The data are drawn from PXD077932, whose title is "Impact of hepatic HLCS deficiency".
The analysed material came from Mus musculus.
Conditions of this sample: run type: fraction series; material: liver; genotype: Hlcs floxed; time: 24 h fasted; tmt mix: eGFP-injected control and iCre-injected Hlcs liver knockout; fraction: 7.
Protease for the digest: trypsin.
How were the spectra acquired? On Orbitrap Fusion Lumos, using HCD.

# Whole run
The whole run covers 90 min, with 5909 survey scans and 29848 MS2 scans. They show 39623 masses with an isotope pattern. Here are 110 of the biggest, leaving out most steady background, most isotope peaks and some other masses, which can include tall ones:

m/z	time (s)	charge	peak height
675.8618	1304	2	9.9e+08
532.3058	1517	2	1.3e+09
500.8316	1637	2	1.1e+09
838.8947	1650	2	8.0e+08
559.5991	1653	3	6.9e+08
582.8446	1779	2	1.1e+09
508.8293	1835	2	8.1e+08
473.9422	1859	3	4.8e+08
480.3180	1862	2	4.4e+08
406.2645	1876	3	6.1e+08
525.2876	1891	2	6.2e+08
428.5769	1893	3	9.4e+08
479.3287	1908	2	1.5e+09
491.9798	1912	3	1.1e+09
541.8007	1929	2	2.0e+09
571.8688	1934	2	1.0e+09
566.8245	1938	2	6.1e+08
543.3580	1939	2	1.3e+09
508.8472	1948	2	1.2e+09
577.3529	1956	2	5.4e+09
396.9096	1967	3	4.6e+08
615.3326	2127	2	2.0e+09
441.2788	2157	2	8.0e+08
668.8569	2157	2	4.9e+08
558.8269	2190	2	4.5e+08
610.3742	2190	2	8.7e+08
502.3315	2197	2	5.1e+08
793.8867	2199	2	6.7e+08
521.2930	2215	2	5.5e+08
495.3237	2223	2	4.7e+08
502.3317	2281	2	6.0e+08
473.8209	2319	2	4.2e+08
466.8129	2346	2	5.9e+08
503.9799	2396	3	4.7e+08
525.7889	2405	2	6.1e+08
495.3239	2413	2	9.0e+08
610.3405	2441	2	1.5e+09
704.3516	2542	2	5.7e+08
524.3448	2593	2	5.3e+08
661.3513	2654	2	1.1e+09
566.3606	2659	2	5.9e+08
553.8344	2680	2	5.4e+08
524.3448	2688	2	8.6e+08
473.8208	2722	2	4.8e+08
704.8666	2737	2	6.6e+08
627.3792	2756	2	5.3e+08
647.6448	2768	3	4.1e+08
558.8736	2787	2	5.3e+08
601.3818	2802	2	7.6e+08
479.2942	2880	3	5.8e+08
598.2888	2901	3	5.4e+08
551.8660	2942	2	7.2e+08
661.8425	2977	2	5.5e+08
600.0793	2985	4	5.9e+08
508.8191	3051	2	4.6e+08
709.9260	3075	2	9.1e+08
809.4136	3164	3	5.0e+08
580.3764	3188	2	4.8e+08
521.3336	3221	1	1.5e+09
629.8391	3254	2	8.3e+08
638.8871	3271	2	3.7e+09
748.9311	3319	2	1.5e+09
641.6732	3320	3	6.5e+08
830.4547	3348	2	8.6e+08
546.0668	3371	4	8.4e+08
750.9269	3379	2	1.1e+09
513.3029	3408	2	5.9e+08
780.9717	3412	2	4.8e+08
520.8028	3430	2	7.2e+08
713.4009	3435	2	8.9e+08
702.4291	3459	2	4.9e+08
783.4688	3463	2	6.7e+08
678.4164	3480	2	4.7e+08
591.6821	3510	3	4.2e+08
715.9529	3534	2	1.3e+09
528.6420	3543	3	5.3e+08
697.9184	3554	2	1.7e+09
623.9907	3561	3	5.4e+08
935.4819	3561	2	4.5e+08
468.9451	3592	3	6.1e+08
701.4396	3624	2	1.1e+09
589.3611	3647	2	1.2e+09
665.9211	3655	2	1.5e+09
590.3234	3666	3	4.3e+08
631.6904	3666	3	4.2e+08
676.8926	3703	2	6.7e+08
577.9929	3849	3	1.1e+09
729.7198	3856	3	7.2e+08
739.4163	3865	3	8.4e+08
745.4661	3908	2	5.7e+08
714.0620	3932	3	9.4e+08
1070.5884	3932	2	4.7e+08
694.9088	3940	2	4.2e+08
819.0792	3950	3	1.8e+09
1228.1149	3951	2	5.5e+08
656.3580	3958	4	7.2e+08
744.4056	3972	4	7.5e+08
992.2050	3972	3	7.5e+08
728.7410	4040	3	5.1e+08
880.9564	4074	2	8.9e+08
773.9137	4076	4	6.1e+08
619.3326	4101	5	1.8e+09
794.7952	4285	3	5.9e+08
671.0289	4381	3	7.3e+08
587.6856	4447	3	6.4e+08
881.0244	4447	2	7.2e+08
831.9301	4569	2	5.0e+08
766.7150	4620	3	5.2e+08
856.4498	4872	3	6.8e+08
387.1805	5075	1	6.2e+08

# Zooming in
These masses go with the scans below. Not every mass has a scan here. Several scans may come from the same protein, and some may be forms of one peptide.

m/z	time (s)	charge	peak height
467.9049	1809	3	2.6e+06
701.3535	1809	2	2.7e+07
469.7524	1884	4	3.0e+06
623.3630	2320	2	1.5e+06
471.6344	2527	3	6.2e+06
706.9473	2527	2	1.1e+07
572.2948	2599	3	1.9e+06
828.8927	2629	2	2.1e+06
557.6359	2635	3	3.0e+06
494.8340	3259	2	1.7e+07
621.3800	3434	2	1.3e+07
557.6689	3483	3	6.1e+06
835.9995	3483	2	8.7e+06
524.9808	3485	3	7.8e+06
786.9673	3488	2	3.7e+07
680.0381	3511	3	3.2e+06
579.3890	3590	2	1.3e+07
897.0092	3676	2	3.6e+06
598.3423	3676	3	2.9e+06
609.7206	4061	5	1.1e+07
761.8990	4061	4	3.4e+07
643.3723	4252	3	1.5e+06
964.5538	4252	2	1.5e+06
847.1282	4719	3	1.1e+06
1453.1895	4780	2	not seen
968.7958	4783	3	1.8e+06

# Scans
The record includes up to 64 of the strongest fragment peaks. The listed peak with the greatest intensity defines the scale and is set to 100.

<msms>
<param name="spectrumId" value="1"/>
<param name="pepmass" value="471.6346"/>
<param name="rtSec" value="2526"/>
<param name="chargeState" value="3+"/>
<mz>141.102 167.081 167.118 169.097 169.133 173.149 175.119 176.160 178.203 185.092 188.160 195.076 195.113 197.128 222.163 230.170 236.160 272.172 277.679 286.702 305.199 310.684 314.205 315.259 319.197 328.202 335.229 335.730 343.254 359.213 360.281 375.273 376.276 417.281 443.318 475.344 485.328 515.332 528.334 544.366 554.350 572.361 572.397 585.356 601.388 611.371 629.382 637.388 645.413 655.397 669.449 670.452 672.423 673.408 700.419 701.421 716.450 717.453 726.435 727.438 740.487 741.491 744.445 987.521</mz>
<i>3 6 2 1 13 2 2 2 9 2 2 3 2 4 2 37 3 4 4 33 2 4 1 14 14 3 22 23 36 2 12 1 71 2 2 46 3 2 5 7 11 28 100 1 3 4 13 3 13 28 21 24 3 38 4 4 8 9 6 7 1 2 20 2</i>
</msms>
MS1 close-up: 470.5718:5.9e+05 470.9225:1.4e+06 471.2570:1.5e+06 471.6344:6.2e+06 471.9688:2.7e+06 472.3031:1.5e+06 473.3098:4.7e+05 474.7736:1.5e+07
Matched peaks:
141.102	internal AP-CO
167.118	internal PP-CO
169.097	internal AP
169.133	internal PV-CO
195.113	internal PP
197.128	internal PV
230.170	intact tag
286.702	y3²⁺
315.259	a1
335.229	y4²⁺
343.254	b1
376.276	y1
443.318	a2
475.344	y2
544.366	a3
554.350	b3-H2O
572.361	b3
572.397	y3
645.413	a4
655.397	b4-H2O
669.449	y4
673.408	b4
716.450	a5
726.435	b5-H2O
740.487	y5
744.445	b5
Peptide matches:
1) (+229.16)-IQTTAPPVK(+229.16): 0.99

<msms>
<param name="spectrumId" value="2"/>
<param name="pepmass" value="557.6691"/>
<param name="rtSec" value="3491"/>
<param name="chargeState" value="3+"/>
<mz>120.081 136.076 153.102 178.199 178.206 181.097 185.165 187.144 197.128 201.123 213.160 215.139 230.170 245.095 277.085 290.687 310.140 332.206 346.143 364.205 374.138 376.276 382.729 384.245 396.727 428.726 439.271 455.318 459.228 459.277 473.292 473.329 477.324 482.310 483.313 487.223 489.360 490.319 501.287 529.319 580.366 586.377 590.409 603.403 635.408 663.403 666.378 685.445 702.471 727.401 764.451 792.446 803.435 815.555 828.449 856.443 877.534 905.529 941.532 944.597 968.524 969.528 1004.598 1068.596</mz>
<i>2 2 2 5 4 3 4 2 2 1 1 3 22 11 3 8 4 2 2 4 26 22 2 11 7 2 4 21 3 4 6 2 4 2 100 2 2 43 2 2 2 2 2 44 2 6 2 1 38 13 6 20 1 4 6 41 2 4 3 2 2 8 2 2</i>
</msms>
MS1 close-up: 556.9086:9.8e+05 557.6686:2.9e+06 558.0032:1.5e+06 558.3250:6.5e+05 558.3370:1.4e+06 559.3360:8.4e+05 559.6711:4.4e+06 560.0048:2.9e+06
Matched peaks:
185.165	internal IV-CO
197.128	internal VP
213.160	internal IV
230.170	intact tag
245.095	internal PM(+15.99)
277.085	internal M(+15.99)E
374.138	internal PM(+15.99)E
376.276	y1
384.245	b2
455.318	a3
473.292	y2-NH3
483.313	b3
487.223	internal PM(+15.99)EI
490.319	y2
580.366	b4
586.377	y3-NH3
603.403	y3
663.403	b5-CH4SO
685.445	y4-NH3
702.471	y4
727.401	b5
792.446	b6-CH4SO
815.555	y5
828.449	a6
856.443	b6
905.529	b7-CH4SO
941.532	a7
944.597	y6
969.528	b7
1004.598	b8-CH4SO
1068.596	b8
Peptide matches:
1) (+229.16)-PGVPM(+15.99)EIVLNK(+229.16): 0.99

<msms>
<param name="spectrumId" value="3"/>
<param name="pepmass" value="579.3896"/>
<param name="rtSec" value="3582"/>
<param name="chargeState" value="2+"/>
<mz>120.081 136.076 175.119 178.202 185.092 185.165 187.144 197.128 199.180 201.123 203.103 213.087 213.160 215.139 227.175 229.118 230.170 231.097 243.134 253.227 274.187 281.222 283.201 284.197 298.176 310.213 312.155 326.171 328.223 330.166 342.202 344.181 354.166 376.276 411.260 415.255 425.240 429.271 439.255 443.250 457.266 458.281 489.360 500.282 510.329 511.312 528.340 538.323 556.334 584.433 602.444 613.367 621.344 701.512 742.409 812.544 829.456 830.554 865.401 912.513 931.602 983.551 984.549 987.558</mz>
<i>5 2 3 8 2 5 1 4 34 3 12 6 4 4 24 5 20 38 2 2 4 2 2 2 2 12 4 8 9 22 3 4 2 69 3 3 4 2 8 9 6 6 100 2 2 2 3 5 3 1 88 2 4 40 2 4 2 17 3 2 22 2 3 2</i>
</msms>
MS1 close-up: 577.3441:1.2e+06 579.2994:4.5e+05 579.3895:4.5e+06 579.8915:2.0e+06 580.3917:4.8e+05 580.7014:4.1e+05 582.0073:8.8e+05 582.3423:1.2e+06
Matched peaks:
185.165	internal VI-CO
187.144	internal LT-CO
197.128	internal LT-H2O
199.180	a2
201.123	internal EV-CO
203.103	internal TE-CO
213.087	internal TE-H2O
213.160	internal VI
215.139	internal LT
227.175	b2
229.118	internal EV
230.170	intact tag
231.097	internal TE
310.213	b3-H2O
312.155	internal TEV-H2O
326.171	internal LTE-H2O
328.223	b3
330.166	internal TEV
342.202	internal EVI
344.181	internal LTE
376.276	y1
429.271	a4
439.255	b4-H2O
443.250	internal LTEV
457.266	b4
489.360	y2
528.340	a5
538.323	b5-H2O
556.334	b5
584.433	y3-H2O
602.444	y3
701.512	y4
812.544	y5-H2O
830.554	y5
931.602	y6
Peptide matches:
1) LLTEVILK(+229.16): 0.99

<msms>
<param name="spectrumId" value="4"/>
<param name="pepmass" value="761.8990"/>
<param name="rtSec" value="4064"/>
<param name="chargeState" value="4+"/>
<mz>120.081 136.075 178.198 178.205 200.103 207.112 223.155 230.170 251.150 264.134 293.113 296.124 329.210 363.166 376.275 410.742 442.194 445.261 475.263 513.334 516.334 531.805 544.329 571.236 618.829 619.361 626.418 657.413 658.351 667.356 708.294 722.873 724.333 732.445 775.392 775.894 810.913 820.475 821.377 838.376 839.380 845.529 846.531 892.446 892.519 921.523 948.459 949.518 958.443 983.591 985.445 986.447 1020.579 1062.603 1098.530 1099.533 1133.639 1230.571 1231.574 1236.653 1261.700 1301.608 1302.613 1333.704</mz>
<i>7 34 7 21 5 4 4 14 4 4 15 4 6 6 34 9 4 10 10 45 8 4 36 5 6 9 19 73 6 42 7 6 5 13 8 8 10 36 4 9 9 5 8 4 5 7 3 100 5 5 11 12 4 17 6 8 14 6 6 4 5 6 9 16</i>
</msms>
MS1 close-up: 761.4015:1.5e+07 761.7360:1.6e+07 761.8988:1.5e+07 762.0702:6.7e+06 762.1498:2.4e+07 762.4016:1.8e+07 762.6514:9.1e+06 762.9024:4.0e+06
Matched peaks:
136.075	Imm-Y
200.103	internal AQ
223.155	internal HL-CO
230.170	intact tag
251.150	internal HL
293.113	internal YE
363.166	internal AQY
376.275	y1
442.194	internal PSEQ
445.261	b2
513.334	y2
516.334	a3
544.329	b3
571.236	internal PSEQE
618.829	y8²⁺
626.418	y3
657.413	b4
658.351	y9-H2O²⁺
667.356	y9²⁺
708.294	internal PSEQEH
722.873	y10-H2O²⁺
775.392	y11²⁺
775.894	y11²⁺ isotope
810.913	y12²⁺
820.475	b5
892.446	y13²⁺
892.519	y5
921.523	a6
949.518	b6
1020.579	y6
1062.603	b7
1133.639	b8
1236.653	y8
1261.700	b9
1333.704	y9
Peptide matches:
1) (+229.16)-TNVLYELAQYASEPSEQEHLHK(+229.16): 0.99
Looks chimeric with: (+229.16)-TDYDNFLMAHLINEK(+229.16) (3+), giving y3 619.361, b4 724.333, y4 732.445, b5 838.376, y5 845.529, b6 985.445, b7 1098.530

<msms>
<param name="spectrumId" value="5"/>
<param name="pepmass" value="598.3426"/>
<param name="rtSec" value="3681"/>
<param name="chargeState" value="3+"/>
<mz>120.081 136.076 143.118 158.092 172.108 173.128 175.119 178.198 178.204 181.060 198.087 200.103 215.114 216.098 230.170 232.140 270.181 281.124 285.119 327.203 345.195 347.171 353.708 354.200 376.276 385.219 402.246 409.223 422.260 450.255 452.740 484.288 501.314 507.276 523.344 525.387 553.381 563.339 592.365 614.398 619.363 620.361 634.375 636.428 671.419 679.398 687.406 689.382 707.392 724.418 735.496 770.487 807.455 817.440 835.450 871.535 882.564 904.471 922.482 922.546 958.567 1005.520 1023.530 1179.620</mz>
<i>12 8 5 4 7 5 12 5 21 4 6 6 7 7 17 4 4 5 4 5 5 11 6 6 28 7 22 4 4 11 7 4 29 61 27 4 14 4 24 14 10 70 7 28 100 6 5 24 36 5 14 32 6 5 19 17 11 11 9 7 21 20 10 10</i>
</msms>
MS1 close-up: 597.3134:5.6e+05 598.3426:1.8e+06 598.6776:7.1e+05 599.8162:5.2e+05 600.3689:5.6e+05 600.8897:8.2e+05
Matched peaks:
136.076	Imm-Y
158.092	y1-NH3
175.119	y1
198.087	internal SQ-H2O
215.114	y2-NH3
216.098	internal SQ
230.170	intact tag
232.140	y2
270.181	internal VGI
327.203	internal GIVG
385.219	y4-NH3
402.246	y4
422.260	a2
450.255	b2
484.288	y5-NH3
501.314	y5
507.276	b3
592.365	a4
614.398	y6
620.361	b4
671.419	y7
679.398	a5
689.382	b5-H2O
707.392	b5
770.487	y8
807.455	a6
817.440	b6-H2O
835.450	b6
871.535	y9
904.471	b7-H2O
922.482	b7
958.567	y10
1005.520	b8-H2O
1023.530	b8
1179.620	b10
Peptide matches:
1) (+229.16)-GYGLSQSTVGIVGLGR: 0.99

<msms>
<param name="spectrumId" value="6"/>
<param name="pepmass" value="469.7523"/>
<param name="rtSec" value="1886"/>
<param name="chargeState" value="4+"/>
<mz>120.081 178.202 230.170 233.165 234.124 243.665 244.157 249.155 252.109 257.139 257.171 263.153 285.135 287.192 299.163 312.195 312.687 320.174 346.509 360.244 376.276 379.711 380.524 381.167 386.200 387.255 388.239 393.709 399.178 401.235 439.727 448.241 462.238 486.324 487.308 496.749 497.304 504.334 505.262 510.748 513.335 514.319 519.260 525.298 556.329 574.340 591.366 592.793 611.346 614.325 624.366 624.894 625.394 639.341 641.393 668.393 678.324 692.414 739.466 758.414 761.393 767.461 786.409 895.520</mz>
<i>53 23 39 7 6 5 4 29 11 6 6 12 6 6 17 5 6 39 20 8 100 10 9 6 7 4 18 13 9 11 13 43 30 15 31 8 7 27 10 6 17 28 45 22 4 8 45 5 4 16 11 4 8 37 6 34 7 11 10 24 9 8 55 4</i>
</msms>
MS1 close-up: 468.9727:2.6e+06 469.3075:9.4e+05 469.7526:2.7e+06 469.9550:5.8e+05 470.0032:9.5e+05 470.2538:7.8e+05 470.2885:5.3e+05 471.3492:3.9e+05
Matched peaks:
120.081	Imm-F
230.170	intact tag
244.157	y2-NH3²⁺
252.109	internal HN
257.139	internal FH-CO
263.153	b3²⁺
285.135	internal FH
287.192	b1
320.174	b4²⁺
346.509	b7³⁺
360.244	a2
376.276	y1
388.239	b2
393.709	b5²⁺
399.178	internal HNF
462.238	b6²⁺
486.324	y2-H2O
487.308	y2-NH3
497.304	a3
504.334	y2
510.748	b7-NH3²⁺
519.260	b7²⁺
525.298	b3
574.340	y3-NH3
591.366	y3
592.793	b8²⁺
611.346	a4
639.341	b4
678.324	b10-NH3²⁺
692.414	y4
758.414	a5
786.409	b5
Peptide matches:
1) (+229.16)-GTHNFHNFTSQK(+229.16): 0.99

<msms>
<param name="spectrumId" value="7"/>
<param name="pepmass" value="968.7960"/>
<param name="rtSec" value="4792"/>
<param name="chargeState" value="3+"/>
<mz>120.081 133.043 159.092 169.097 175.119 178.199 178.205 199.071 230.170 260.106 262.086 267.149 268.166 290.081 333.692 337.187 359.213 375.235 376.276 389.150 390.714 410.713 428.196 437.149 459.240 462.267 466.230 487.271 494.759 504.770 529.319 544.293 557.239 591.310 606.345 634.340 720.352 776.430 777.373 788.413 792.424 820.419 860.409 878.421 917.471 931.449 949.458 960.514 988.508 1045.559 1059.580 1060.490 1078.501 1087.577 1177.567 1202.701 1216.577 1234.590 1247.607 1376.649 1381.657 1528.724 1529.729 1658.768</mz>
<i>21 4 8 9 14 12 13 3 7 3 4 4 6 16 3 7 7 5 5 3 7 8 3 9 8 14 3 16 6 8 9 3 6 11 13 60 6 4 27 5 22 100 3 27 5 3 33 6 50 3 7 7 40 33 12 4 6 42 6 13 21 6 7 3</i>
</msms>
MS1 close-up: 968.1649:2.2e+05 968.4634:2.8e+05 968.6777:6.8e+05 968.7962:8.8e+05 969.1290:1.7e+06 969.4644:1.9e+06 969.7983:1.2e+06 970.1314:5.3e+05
Matched peaks:
120.081	Imm-F
133.043	Imm-C(cam)
159.092	Imm-W
169.097	internal PA
175.119	y1
230.170	intact tag
260.106	internal VC(+57.02)
262.086	internal C(+57.02)E-CO
268.166	internal PAV
290.081	internal C(+57.02)E
359.213	b1
375.235	y3
389.150	internal VC(+57.02)E
428.196	internal PAVC(+57.02)
437.149	internal C(+57.02)EF
462.267	y4
466.230	y9-H2O²⁺
487.271	b2
557.239	internal PAVC(+57.02)E
591.310	y5
606.345	a3
634.340	b3
720.352	y6
777.373	y7
792.424	a4
820.419	b4
860.409	y8-H2O
878.421	y8
917.471	b5
931.449	y9-H2O
949.458	y9
960.514	a6
988.508	b6
1059.580	a7
1060.490	y10-H2O
1078.501	y10
1087.577	b7
1177.567	y11
1216.577	y12-H2O
1234.590	y12
1247.607	b8
1376.649	b9
1381.657	y13
1528.724	y14
1529.729	y14 isotope
Peptide matches:
1) (+229.16)-EQFWPAVC(+57.02)EFFGVEATGEESSIR: 0.99

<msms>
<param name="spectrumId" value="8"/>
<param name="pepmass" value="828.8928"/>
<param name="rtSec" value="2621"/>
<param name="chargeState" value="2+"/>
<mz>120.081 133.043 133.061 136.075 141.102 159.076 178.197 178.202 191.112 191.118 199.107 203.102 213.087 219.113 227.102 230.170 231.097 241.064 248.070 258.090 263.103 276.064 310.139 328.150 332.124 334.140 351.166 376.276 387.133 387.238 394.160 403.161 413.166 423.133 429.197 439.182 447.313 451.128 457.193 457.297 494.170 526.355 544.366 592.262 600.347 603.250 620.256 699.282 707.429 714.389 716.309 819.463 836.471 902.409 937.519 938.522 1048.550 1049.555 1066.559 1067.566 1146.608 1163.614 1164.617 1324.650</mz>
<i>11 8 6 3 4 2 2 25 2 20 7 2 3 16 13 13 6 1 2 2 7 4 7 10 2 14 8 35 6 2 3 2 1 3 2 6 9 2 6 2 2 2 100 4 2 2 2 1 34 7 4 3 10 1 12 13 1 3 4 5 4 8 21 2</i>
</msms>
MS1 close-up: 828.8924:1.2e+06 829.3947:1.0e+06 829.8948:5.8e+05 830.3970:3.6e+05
Matched peaks:
120.081	Imm-F
133.043	Imm-C(cam)
136.075	Imm-Y
191.118	a2
199.107	internal PE-CO
203.102	internal ET-CO
213.087	internal ET-H2O
219.113	b2
227.102	internal PE
230.170	intact tag
231.097	internal ET
248.070	internal DC(+57.02)-CO
258.090	internal C(+57.02)P
263.103	internal FD
276.064	internal DC(+57.02)
310.139	internal PET-H2O
328.150	internal PET
334.140	b3
376.276	y1
387.133	internal C(+57.02)PE
394.160	internal TEY
423.133	internal FDC(+57.02)
447.313	y2
457.193	internal PETE
494.170	b4
526.355	y3-H2O
544.366	y3
620.256	internal PETEY
707.429	y4
836.471	y5
937.519	y6
938.522	y6 isotope
1048.550	y7-H2O
1066.559	y7
1163.614	y8
Peptide matches:
1) AFDC(+57.02)PETEYPAK(+229.16): 0.99

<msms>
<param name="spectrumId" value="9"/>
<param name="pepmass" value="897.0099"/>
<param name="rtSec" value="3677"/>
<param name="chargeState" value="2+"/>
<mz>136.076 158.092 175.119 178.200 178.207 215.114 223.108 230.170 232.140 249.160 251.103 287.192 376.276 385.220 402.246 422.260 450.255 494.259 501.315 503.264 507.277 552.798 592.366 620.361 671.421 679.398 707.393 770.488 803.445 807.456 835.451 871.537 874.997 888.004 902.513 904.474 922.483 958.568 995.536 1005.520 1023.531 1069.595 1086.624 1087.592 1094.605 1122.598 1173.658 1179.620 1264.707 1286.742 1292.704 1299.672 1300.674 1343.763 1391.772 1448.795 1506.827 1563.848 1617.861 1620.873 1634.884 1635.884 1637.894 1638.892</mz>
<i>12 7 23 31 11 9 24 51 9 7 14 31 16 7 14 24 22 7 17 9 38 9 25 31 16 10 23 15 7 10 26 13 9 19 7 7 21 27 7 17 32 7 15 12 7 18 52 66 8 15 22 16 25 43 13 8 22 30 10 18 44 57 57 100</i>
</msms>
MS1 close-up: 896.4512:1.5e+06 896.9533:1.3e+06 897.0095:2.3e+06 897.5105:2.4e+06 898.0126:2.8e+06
Same neutral mass as scan 5, in a different charge state and at about the same time. Shared peaks include scan 5's y1, y2, y4, y5, y7, y8, y9 and y10.
Matched peaks:
136.076	Imm-Y
158.092	y1-NH3
175.119	y1
215.114	y2-NH3
230.170	intact tag
232.140	y2
287.192	b1
385.220	y4-NH3
402.246	y4
422.260	a2
450.255	b2
501.315	y5
507.277	b3
592.366	a4
620.361	b4
671.421	y7
679.398	a5
707.393	b5
770.488	y8
807.456	a6
835.451	b6
871.537	y9
888.004	precursor-H2O²⁺
904.474	b7-H2O
922.483	b7
958.568	y10
995.536	a8
1005.520	b8-H2O
1023.531	b8
1069.595	y11-NH3
1086.624	y11
1094.605	a9
1122.598	b9
1173.658	y12
1179.620	b10
1264.707	a11
1286.742	y13
1292.704	b11
1343.763	y14
1391.772	b12
1448.795	b13
1506.827	y15
Peptide matches:
1) (+229.16)-GYGLSQSTVGIVGLGR: 0.99

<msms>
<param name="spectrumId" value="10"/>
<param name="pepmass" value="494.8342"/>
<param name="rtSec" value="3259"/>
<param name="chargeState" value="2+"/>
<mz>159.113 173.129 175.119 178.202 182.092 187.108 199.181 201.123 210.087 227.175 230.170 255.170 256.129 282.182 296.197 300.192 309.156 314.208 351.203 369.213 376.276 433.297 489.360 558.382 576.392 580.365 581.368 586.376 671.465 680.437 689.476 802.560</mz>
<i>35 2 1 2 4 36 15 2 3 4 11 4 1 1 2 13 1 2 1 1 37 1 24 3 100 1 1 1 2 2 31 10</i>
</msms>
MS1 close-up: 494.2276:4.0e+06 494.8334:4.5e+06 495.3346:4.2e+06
Matched peaks:
159.113	a2
173.129	internal IS-CO
187.108	b2
199.181	internal II-CO
201.123	internal IS
227.175	internal II
230.170	intact tag
282.182	b3-H2O
296.197	internal IIS-H2O
300.192	b3
314.208	internal IIS
376.276	y1
489.360	y2
558.382	y3-H2O
576.392	y3
671.465	y4-H2O
689.476	y4
802.560	y5
Peptide matches:
1) SVIISIK(+229.16): 0.95

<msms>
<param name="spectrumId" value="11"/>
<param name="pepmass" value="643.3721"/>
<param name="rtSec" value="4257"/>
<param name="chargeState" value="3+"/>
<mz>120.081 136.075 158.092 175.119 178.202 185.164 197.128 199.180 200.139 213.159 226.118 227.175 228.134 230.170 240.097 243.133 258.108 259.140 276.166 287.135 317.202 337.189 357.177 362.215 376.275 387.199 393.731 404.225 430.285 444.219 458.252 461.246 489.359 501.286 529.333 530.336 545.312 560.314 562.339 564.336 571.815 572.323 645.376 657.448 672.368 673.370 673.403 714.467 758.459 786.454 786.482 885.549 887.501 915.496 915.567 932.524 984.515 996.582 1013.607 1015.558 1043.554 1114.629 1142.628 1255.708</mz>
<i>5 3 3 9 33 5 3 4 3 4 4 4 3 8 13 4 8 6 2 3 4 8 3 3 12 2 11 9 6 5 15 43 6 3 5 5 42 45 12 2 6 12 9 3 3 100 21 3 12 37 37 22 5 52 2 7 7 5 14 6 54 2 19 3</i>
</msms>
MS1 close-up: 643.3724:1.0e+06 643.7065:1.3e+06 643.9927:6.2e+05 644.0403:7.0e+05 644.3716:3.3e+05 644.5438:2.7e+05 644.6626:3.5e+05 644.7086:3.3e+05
Matched peaks:
158.092	y1-NH3
175.119	y1
185.164	internal VI-CO
199.180	internal IL-CO
200.139	internal QV-CO
213.159	internal VI
227.175	internal IL
228.134	internal QV
230.170	intact tag
240.097	internal EQ-H2O
243.133	internal IE
258.108	internal EQ
259.140	y2-NH3
276.166	y2
287.135	internal GGAT
317.202	b1
357.177	internal LDQ
387.199	y4-NH3
404.225	y4
430.285	b2
444.219	y5-NH3
461.246	y5
545.312	b3
560.314	y6
645.376	a4
673.370	b4
673.403	y7
758.459	a5
786.454	b5
786.482	y8
885.549	y9
887.501	a6
915.496	b6
996.582	y10-NH3
1013.607	y10
1015.558	a7
1043.554	b7
1114.629	a8
1142.628	b8
1255.708	b9
Peptide matches:
1) (+229.16)-SLDQIEQVILVGGATR: 0.99

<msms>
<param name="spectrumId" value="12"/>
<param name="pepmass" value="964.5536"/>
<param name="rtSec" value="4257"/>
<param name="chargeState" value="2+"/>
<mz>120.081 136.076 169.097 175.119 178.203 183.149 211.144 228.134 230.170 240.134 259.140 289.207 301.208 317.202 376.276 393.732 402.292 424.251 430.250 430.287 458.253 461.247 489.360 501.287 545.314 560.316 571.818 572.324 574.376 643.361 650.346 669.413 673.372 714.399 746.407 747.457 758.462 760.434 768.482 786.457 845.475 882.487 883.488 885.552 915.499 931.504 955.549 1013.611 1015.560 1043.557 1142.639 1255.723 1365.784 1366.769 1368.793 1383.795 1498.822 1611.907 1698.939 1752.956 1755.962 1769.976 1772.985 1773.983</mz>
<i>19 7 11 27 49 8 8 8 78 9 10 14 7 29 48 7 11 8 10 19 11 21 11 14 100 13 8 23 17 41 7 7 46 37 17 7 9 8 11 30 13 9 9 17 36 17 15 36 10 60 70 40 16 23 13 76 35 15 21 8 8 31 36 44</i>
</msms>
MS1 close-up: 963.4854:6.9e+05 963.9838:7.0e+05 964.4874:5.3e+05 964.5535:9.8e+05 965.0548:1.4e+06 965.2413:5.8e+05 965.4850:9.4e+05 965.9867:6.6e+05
Same neutral mass as scan 11, at another charge and at about the same time. Recurring here: scan 11's b5, b6, b7, y1, y5, y6, y9 and y10.
Matched peaks:
175.119	y1
228.134	internal QV
230.170	intact tag
259.140	y2-NH3
289.207	a1
317.202	b1
402.292	a2
430.287	b2
461.247	y5
545.314	b3
560.316	y6
673.372	b4
758.462	a5
786.457	b5
885.552	y9
915.499	b6
955.549	precursor-H2O²⁺
1013.611	y10
1015.560	a7
1043.557	b7
1365.784	y13-H2O
1366.769	y13-NH3
1368.793	b10
1383.795	y13
1498.822	y14
1611.907	y15
Peptide matches:
1) (+229.16)-SLDQIEQVILVGGATR: 0.99

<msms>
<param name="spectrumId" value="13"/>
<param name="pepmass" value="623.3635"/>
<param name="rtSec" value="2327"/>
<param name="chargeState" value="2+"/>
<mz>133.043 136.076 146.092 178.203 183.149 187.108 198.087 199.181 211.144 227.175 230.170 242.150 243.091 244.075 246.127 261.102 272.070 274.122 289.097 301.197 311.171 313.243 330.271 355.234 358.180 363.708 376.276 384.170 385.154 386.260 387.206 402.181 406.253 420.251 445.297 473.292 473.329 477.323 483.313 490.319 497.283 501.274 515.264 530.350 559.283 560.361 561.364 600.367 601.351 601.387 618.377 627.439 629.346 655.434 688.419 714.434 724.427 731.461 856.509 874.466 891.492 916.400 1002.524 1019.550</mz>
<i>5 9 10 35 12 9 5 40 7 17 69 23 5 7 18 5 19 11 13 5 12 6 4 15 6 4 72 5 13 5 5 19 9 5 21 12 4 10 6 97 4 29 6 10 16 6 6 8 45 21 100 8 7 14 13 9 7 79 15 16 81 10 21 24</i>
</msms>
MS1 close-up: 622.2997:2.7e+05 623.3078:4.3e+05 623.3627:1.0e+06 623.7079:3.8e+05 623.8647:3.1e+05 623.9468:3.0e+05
Matched peaks:
133.043	Imm-C(cam)
199.181	a2
227.175	b2
230.170	intact tag
242.150	internal LQ
246.127	internal C(+57.02)L-CO
261.102	internal QC(+57.02)-CO
274.122	internal C(+57.02)L
289.097	internal QC(+57.02)
355.234	b3
376.276	y1
402.181	internal LQC(+57.02)
473.292	y2-NH3
490.319	y2
515.264	b4
600.367	y3-H2O
601.351	y3-NH3
618.377	y3
714.434	y4-NH3
731.461	y4
874.466	y5-NH3
891.492	y5
1002.524	y6-NH3
1019.550	y6
Peptide matches:
1) ILQC(+57.02)LQNK(+229.16): 0.99

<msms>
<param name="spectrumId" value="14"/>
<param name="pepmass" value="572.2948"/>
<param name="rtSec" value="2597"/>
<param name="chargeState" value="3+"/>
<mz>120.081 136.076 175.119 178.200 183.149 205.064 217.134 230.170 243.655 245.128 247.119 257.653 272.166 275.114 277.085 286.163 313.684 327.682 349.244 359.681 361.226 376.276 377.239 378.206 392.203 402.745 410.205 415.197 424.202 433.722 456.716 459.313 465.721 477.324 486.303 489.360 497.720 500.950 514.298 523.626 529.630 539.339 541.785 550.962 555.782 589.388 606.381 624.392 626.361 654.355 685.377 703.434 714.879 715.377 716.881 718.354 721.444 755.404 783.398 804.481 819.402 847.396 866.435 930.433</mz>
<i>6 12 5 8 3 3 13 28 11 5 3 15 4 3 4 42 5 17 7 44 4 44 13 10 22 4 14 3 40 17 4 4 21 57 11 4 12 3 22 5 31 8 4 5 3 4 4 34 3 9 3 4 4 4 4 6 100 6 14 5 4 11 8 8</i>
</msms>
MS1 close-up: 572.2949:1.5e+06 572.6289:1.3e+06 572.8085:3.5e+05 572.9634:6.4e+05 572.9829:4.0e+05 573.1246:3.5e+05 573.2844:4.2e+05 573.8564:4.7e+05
Matched peaks:
120.081	Imm-F
205.064	internal GM(+15.99)
217.134	internal PF-CO
230.170	intact tag
245.128	internal PF
257.653	b2²⁺
277.085	internal M(+15.99)E
286.163	b3²⁺
349.244	a1
359.681	b4²⁺
361.226	y4²⁺
376.276	y1
377.239	b1
415.197	b5-H2O²⁺
424.202	b5²⁺
459.313	y2-H2O
477.324	y2
486.303	a2
497.720	b6²⁺
514.298	b2
550.962	precursor-CH4SO³⁺
606.381	y3-H2O
624.392	y3
654.355	b4-CH4SO
703.434	y4-H2O
718.354	b4
721.444	y4
783.398	b5-CH4SO
804.481	y5-CH4SO
819.402	a5
847.396	b5
930.433	b6-CH4SO
Peptide matches:
1) (+229.16)-FHGM(+15.99)EM(+15.99)PFTK(+229.16): 0.99

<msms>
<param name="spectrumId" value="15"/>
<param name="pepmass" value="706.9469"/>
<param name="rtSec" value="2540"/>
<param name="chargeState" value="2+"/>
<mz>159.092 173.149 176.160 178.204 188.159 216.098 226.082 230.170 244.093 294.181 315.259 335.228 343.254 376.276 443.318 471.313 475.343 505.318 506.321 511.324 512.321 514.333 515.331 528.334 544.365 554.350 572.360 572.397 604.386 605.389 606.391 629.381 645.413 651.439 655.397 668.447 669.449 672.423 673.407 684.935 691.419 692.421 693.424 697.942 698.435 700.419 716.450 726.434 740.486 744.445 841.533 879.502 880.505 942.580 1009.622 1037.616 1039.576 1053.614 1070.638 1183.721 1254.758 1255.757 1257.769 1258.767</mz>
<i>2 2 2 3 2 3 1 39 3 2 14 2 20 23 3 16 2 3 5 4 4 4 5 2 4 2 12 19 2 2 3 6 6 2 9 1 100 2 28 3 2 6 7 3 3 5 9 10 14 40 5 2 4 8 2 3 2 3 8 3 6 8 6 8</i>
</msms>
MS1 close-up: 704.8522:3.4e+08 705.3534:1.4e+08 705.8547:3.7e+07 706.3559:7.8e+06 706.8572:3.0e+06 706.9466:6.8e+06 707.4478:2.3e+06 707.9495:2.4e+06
Same neutral mass as scan 1, at another charge and at about the same time. The peaks in common include that scan's b4, b5, y1, y2, y3, y4, y4²⁺ and y5.
Matched peaks:
230.170	intact tag
294.181	internal PPV
315.259	a1
335.228	y4²⁺
343.254	b1
376.276	y1
443.318	a2
471.313	b2
475.343	y2
544.365	a3
554.350	b3-H2O
572.360	b3
572.397	y3
645.413	a4
651.439	y4-H2O
655.397	b4-H2O
669.449	y4
673.407	b4
697.942	precursor-H2O²⁺
698.435	precursor-NH3²⁺
716.450	a5
726.434	b5-H2O
740.486	y5
744.445	b5
841.533	y6
942.580	y7
1009.622	a8
1037.616	b8
1053.614	y8-NH3
1070.638	y8
Peptide matches:
1) (+229.16)-IQTTAPPVK(+229.16): 0.99

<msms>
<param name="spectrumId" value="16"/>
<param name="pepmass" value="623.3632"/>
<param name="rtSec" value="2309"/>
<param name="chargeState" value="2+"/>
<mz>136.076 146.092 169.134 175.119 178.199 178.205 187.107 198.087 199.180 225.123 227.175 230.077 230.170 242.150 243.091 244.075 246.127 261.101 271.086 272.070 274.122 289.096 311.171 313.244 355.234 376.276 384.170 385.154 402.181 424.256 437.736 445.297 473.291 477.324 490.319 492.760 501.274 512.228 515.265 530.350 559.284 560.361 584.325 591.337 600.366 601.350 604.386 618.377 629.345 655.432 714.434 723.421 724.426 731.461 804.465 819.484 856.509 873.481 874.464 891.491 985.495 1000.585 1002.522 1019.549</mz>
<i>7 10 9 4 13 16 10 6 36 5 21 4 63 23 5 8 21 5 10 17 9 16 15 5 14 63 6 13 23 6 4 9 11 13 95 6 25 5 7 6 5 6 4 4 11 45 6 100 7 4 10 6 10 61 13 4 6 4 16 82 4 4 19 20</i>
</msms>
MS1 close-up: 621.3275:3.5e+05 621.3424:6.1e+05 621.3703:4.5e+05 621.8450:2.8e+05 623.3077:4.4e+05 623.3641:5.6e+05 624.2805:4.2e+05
Same precursor as scan 13 and at about the same time. Recurring here: scan 13's b3, b4, y1, y2, y3, y4, y5 and y6.
Matched peaks:
199.180	a2
227.175	b2
230.170	intact tag
242.150	internal LQ
246.127	internal C(+57.02)L-CO
261.101	internal QC(+57.02)-CO
274.122	internal C(+57.02)L
289.096	internal QC(+57.02)
355.234	b3
376.276	y1
402.181	internal LQC(+57.02)
437.736	y5-NH3²⁺
473.291	y2-NH3
490.319	y2
515.265	b4
600.366	y3-H2O
601.350	y3-NH3
618.377	y3
714.434	y4-NH3
731.461	y4
874.464	y5-NH3
891.491	y5
1002.522	y6-NH3
1019.549	y6
Peptide matches:
1) ILQC(+57.02)LQNK(+229.16): 0.99

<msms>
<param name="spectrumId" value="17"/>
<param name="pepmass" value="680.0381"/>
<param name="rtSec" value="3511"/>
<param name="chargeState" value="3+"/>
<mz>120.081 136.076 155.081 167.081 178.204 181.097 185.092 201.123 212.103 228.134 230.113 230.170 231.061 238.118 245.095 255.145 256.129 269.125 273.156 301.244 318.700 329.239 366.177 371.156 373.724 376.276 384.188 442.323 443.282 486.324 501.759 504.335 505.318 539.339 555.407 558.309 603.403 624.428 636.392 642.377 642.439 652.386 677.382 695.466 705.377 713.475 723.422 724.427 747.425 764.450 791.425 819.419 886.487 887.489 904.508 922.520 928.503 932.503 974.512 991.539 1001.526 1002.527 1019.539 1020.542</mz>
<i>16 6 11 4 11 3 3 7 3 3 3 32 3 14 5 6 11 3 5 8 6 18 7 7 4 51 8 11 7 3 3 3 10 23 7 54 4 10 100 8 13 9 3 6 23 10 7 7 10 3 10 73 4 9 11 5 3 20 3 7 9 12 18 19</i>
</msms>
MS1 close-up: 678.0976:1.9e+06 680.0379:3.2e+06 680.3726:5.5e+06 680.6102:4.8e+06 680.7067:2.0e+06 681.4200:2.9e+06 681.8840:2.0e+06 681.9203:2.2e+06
Matched peaks:
120.081	Imm-F
136.076	Imm-Y
155.081	internal PG
167.081	internal SP-H2O
185.092	internal SP
201.123	internal LS
212.103	internal TQ-H2O
228.134	internal NL
230.113	internal TQ
230.170	intact tag
238.118	internal PGT-H2O
256.129	internal PGT
301.244	a1
318.700	y3²⁺
329.239	b1
376.276	y1
384.188	internal PGTQ
443.282	b2
539.339	y2
558.309	b3
636.392	y3
677.382	a4
705.377	b4
747.425	y4-NH3
764.450	y4
791.425	a5
819.419	b5
904.508	y6-H2O
922.520	y6
932.503	b6
991.539	a7
1001.526	b7-H2O
1019.539	b7
1020.542	b7 isotope
Peptide matches:
1) (+229.16)-VNDFNLSPGTQPYK(+229.16): 0.99

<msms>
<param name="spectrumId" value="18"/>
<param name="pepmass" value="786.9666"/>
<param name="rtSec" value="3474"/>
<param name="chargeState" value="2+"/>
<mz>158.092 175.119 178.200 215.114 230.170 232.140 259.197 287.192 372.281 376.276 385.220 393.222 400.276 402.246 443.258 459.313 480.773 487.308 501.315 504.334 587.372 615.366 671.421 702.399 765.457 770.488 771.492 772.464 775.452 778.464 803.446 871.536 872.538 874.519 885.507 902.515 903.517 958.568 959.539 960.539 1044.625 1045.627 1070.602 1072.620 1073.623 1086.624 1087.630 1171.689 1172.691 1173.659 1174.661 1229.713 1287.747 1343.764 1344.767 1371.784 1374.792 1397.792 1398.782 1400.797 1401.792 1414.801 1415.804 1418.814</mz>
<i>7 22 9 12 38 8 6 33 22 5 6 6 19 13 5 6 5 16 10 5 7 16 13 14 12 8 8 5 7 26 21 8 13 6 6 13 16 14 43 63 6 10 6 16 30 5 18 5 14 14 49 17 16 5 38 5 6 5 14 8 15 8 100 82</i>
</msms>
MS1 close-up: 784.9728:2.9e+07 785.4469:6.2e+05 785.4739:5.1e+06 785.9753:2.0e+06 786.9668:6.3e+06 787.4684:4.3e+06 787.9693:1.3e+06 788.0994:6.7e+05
Relative to scan 9, the neutral mass is about 220.09 Da lighter. Recurring here: that scan's y4, y5, y7, y8, y9, y10, y11 and y12. Shifted by that mass: that scan's b4 to 400.276 (b2 here), b5 to 487.308 (b3 here), b6 to 615.366 (b4 here), b7 to 702.399 (b5 here), b8 to 803.446 (b6 here).
Matched peaks:
158.092	y1-NH3
175.119	y1
215.114	y2-NH3
230.170	intact tag
232.140	y2
259.197	a1
287.192	b1
372.281	a2
385.220	y4-NH3
400.276	b2
402.246	y4
459.313	a3
487.308	b3
501.315	y5
587.372	a4
615.366	b4
671.421	y7
702.399	b5
770.488	y8
775.452	a6
803.446	b6
871.536	y9
874.519	a7
902.515	b7
958.568	y10
959.539	b8
1044.625	a9
1072.620	b9
1086.624	y11
1171.689	b10
1173.659	y12
Peptide matches:
1) (+229.16)-GLSQSTVGIVGLGR: 0.99

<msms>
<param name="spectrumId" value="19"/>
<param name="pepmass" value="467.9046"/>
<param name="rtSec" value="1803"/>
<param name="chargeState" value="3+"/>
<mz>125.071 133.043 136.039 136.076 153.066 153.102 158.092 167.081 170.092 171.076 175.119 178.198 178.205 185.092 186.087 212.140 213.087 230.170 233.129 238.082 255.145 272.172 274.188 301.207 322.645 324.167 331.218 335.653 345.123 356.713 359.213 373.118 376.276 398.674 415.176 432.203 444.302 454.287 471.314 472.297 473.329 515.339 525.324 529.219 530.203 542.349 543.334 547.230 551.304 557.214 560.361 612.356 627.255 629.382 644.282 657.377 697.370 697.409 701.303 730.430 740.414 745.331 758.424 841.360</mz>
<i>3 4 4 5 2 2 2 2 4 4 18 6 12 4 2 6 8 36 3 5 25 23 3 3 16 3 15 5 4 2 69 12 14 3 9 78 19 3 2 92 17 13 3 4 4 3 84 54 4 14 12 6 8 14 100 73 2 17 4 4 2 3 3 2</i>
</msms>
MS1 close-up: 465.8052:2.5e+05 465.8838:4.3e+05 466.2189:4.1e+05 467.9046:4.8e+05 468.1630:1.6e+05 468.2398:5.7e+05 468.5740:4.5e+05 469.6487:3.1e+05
Matched peaks:
133.043	Imm-C(cam)
158.092	y1-NH3
175.119	y1
185.092	internal PD-CO
186.087	internal AN
213.087	internal PD
230.170	intact tag
255.145	y2-NH3
272.172	y2
322.645	y5²⁺
331.218	a1
359.213	b1
373.118	internal PDC(+57.02)
415.176	y3-NH3
432.203	y3
444.302	a2
454.287	b2-H2O
472.297	b2
515.339	a3
525.324	b3-H2O
529.219	y4-H2O
530.203	y4-NH3
543.334	b3
547.230	y4
627.255	y5-NH3
629.382	a4
644.282	y5
657.377	b4
730.430	a5
740.414	b5-H2O
745.331	y6
758.424	b5
841.360	y7-H2O
Peptide matches:
1) (+229.16)-ELANTPDC(+57.02)PR: 0.99

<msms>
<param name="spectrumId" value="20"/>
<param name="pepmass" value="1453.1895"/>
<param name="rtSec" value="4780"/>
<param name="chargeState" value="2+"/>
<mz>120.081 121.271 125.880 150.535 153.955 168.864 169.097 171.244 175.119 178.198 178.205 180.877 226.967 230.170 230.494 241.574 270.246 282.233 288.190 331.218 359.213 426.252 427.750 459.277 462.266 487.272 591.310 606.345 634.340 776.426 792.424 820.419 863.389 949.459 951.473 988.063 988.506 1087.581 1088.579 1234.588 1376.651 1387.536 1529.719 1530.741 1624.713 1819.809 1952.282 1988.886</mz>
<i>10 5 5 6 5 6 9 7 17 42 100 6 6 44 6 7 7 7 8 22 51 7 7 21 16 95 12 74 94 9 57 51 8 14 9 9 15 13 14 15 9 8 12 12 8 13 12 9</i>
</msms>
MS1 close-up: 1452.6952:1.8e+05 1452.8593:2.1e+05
Matched peaks:
120.081	Imm-F
169.097	internal PA
175.119	y1
230.170	intact tag
331.218	a1
359.213	b1
459.277	a2
462.266	y4
487.272	b2
591.310	y5
606.345	a3
634.340	b3
792.424	a4
820.419	b4
949.459	y9
988.506	b6
1087.581	b7
1088.579	b7 isotope
1234.588	y12
1376.651	b9
Peptide matches:
1) (+229.16)-EQFWPAVC(+57.02)EFFGVEATGEESSIR via the M+1 peak: 0.99

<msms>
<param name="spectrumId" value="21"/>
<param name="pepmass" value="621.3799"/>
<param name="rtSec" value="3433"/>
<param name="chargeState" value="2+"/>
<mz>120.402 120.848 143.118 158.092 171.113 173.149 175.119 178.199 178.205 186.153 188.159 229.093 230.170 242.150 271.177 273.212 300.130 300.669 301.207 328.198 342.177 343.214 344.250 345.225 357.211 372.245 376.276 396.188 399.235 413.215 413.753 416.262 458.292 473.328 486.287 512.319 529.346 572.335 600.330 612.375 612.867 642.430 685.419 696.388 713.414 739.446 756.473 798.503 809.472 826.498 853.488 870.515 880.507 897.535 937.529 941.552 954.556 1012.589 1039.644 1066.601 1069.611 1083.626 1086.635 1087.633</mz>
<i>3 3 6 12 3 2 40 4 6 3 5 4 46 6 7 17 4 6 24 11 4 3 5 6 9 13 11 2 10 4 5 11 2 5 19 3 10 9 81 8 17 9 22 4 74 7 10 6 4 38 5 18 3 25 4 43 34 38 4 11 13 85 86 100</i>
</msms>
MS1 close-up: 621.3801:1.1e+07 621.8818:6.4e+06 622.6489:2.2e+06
Matched peaks:
143.118	internal GL-CO
158.092	y1-NH3
171.113	internal GL
175.119	y1
229.093	internal NN
230.170	intact tag
242.150	internal LAG
271.177	y2-NH3
273.212	a1
300.130	internal ANN
301.207	b1
328.198	y3-NH3
342.177	internal NNL
344.250	a2
345.225	y3
372.245	b2
399.235	y4-NH3
413.215	internal ANNL
416.262	y4
458.292	a3
486.287	b3
512.319	y5-NH3
529.346	y5
572.335	a4
600.330	b4
612.375	precursor-H2O²⁺
612.867	precursor-NH3²⁺
642.430	y6
685.419	a5
696.388	b5-NH3
713.414	b5
739.446	y7-NH3
756.473	y7
798.503	a6
809.472	b6-NH3
826.498	b6
853.488	y8-NH3
870.515	y8
880.507	b7-NH3
897.535	b7
937.529	b8-NH3
941.552	y9
954.556	b8
Peptide matches:
1) (+229.16)-AANNLLAGLR: 0.99

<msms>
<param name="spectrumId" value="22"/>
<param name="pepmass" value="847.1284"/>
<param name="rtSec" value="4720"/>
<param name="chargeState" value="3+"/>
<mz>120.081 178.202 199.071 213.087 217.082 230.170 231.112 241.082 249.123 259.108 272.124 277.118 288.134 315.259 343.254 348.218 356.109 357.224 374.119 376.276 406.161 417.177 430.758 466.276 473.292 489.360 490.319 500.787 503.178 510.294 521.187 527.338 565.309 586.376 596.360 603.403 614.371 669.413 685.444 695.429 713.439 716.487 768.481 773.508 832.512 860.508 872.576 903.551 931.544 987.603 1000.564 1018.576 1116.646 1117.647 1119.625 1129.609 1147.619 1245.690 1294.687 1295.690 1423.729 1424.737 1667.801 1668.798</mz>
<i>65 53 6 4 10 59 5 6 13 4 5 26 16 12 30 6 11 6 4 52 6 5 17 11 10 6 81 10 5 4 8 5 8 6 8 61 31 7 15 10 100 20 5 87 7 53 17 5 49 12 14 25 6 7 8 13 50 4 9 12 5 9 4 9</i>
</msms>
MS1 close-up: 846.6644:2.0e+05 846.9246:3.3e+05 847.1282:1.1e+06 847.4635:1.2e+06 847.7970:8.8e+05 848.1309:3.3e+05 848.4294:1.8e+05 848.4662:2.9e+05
Matched peaks:
120.081	Imm-F
199.071	internal SE-H2O
217.082	internal SE
230.170	intact tag
249.123	internal EF-CO
259.108	internal EF-H2O
272.124	internal PSS
277.118	internal EF
315.259	a1
343.254	b1
356.109	internal EED-H2O
374.119	internal EED
376.276	y1
406.161	internal EFE
473.292	y2-NH3
490.319	y2
521.187	internal FEED
527.338	b3
586.376	y3-NH3
596.360	b4-H2O
603.403	y3
614.371	b4
685.444	a5
695.429	b5-H2O
713.439	b5
716.487	y4
773.508	y5
832.512	a6
860.508	b6
872.576	y6
903.551	a7
931.544	b7
987.603	y7
1000.564	b8-H2O
1018.576	b8
1116.646	y8
1117.647	y8 isotope
1119.625	a9
1129.609	b9-H2O
1147.619	b9
1245.690	y9
1294.687	b10
1295.690	b10 isotope
1423.729	b11
1667.801	b13
Peptide matches:
1) (+229.16)-LPSSVFASEFEEDVGLLNK(+229.16): 0.99

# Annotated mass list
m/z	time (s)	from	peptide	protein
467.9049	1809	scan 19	(+229.16)-ELANTPDC(+57.02)PR	Pitpnb
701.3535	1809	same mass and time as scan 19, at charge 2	(+229.16)-ELANTPDC(+57.02)PR	Pitpnb
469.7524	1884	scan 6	(+229.16)-GTHNFHNFTSQK(+229.16)	Pus1
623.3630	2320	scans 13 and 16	ILQC(+57.02)LQNK(+229.16)	Abhd4
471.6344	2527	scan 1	(+229.16)-IQTTAPPVK(+229.16)	Por
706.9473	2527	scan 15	(+229.16)-IQTTAPPVK(+229.16)	Por
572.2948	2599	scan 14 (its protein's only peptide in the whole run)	(+229.16)-FHGM(+15.99)EM(+15.99)PFTK(+229.16)	Chkb (rests on one peptide)
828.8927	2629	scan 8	AFDC(+57.02)PETEYPAK(+229.16)	Nrdc
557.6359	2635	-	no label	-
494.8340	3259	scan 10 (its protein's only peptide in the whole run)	SVIISIK(+229.16)	Tbc1d8b (or a close relative) (rests on one peptide)
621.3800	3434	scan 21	(+229.16)-AANNLLAGLR	Grhpr
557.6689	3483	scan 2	(+229.16)-PGVPM(+15.99)EIVLNK(+229.16)	Hyou1
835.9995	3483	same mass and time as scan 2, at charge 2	(+229.16)-PGVPM(+15.99)EIVLNK(+229.16)	Hyou1
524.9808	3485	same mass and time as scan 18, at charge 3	(+229.16)-GLSQSTVGIVGLGR	Grhpr
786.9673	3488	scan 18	(+229.16)-GLSQSTVGIVGLGR	Grhpr
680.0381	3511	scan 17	(+229.16)-VNDFNLSPGTQPYK(+229.16)	Eif2a
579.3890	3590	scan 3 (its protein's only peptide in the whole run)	LLTEVILK(+229.16)	Farsa (rests on one peptide)
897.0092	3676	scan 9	(+229.16)-GYGLSQSTVGIVGLGR	Grhpr
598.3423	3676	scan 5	(+229.16)-GYGLSQSTVGIVGLGR	Grhpr
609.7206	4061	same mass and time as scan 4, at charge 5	(+229.16)-TNVLYELAQYASEPSEQEHLHK(+229.16)	Por
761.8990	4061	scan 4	(+229.16)-TNVLYELAQYASEPSEQEHLHK(+229.16)	Por
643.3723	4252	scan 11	(+229.16)-SLDQIEQVILVGGATR	Hyou1
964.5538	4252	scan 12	(+229.16)-SLDQIEQVILVGGATR	Hyou1
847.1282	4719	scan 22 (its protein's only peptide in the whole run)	(+229.16)-LPSSVFASEFEEDVGLLNK(+229.16)	Ltv1 (rests on one peptide)
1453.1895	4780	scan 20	(+229.16)-EQFWPAVC(+57.02)EFFGVEATGEESSIR via the M+1 peak	Por
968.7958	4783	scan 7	(+229.16)-EQFWPAVC(+57.02)EFFGVEATGEESSIR	Por

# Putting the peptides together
- Scans 1, 4, 7, 15 and 20: 3 peptides of NADPH--cytochrome P450 reductase (Por, P37040). These scans cover residues 57-65, 221-243 and 383-404 of its 678 residues.
- Scans 2, 11 and 12: 2 peptides of Hypoxia up-regulated protein 1 (Hyou1, Q9JKR6). These scans cover residues 52-62 and 373-388 of its 999 residues.
- Scans 5, 9, 18 and 21: 3 peptides of Glyoxylate reductase/hydroxypyruvate reductase (Grhpr, Q91Z53). These scans cover residues 148-163 and 309-318 of its 328 residues.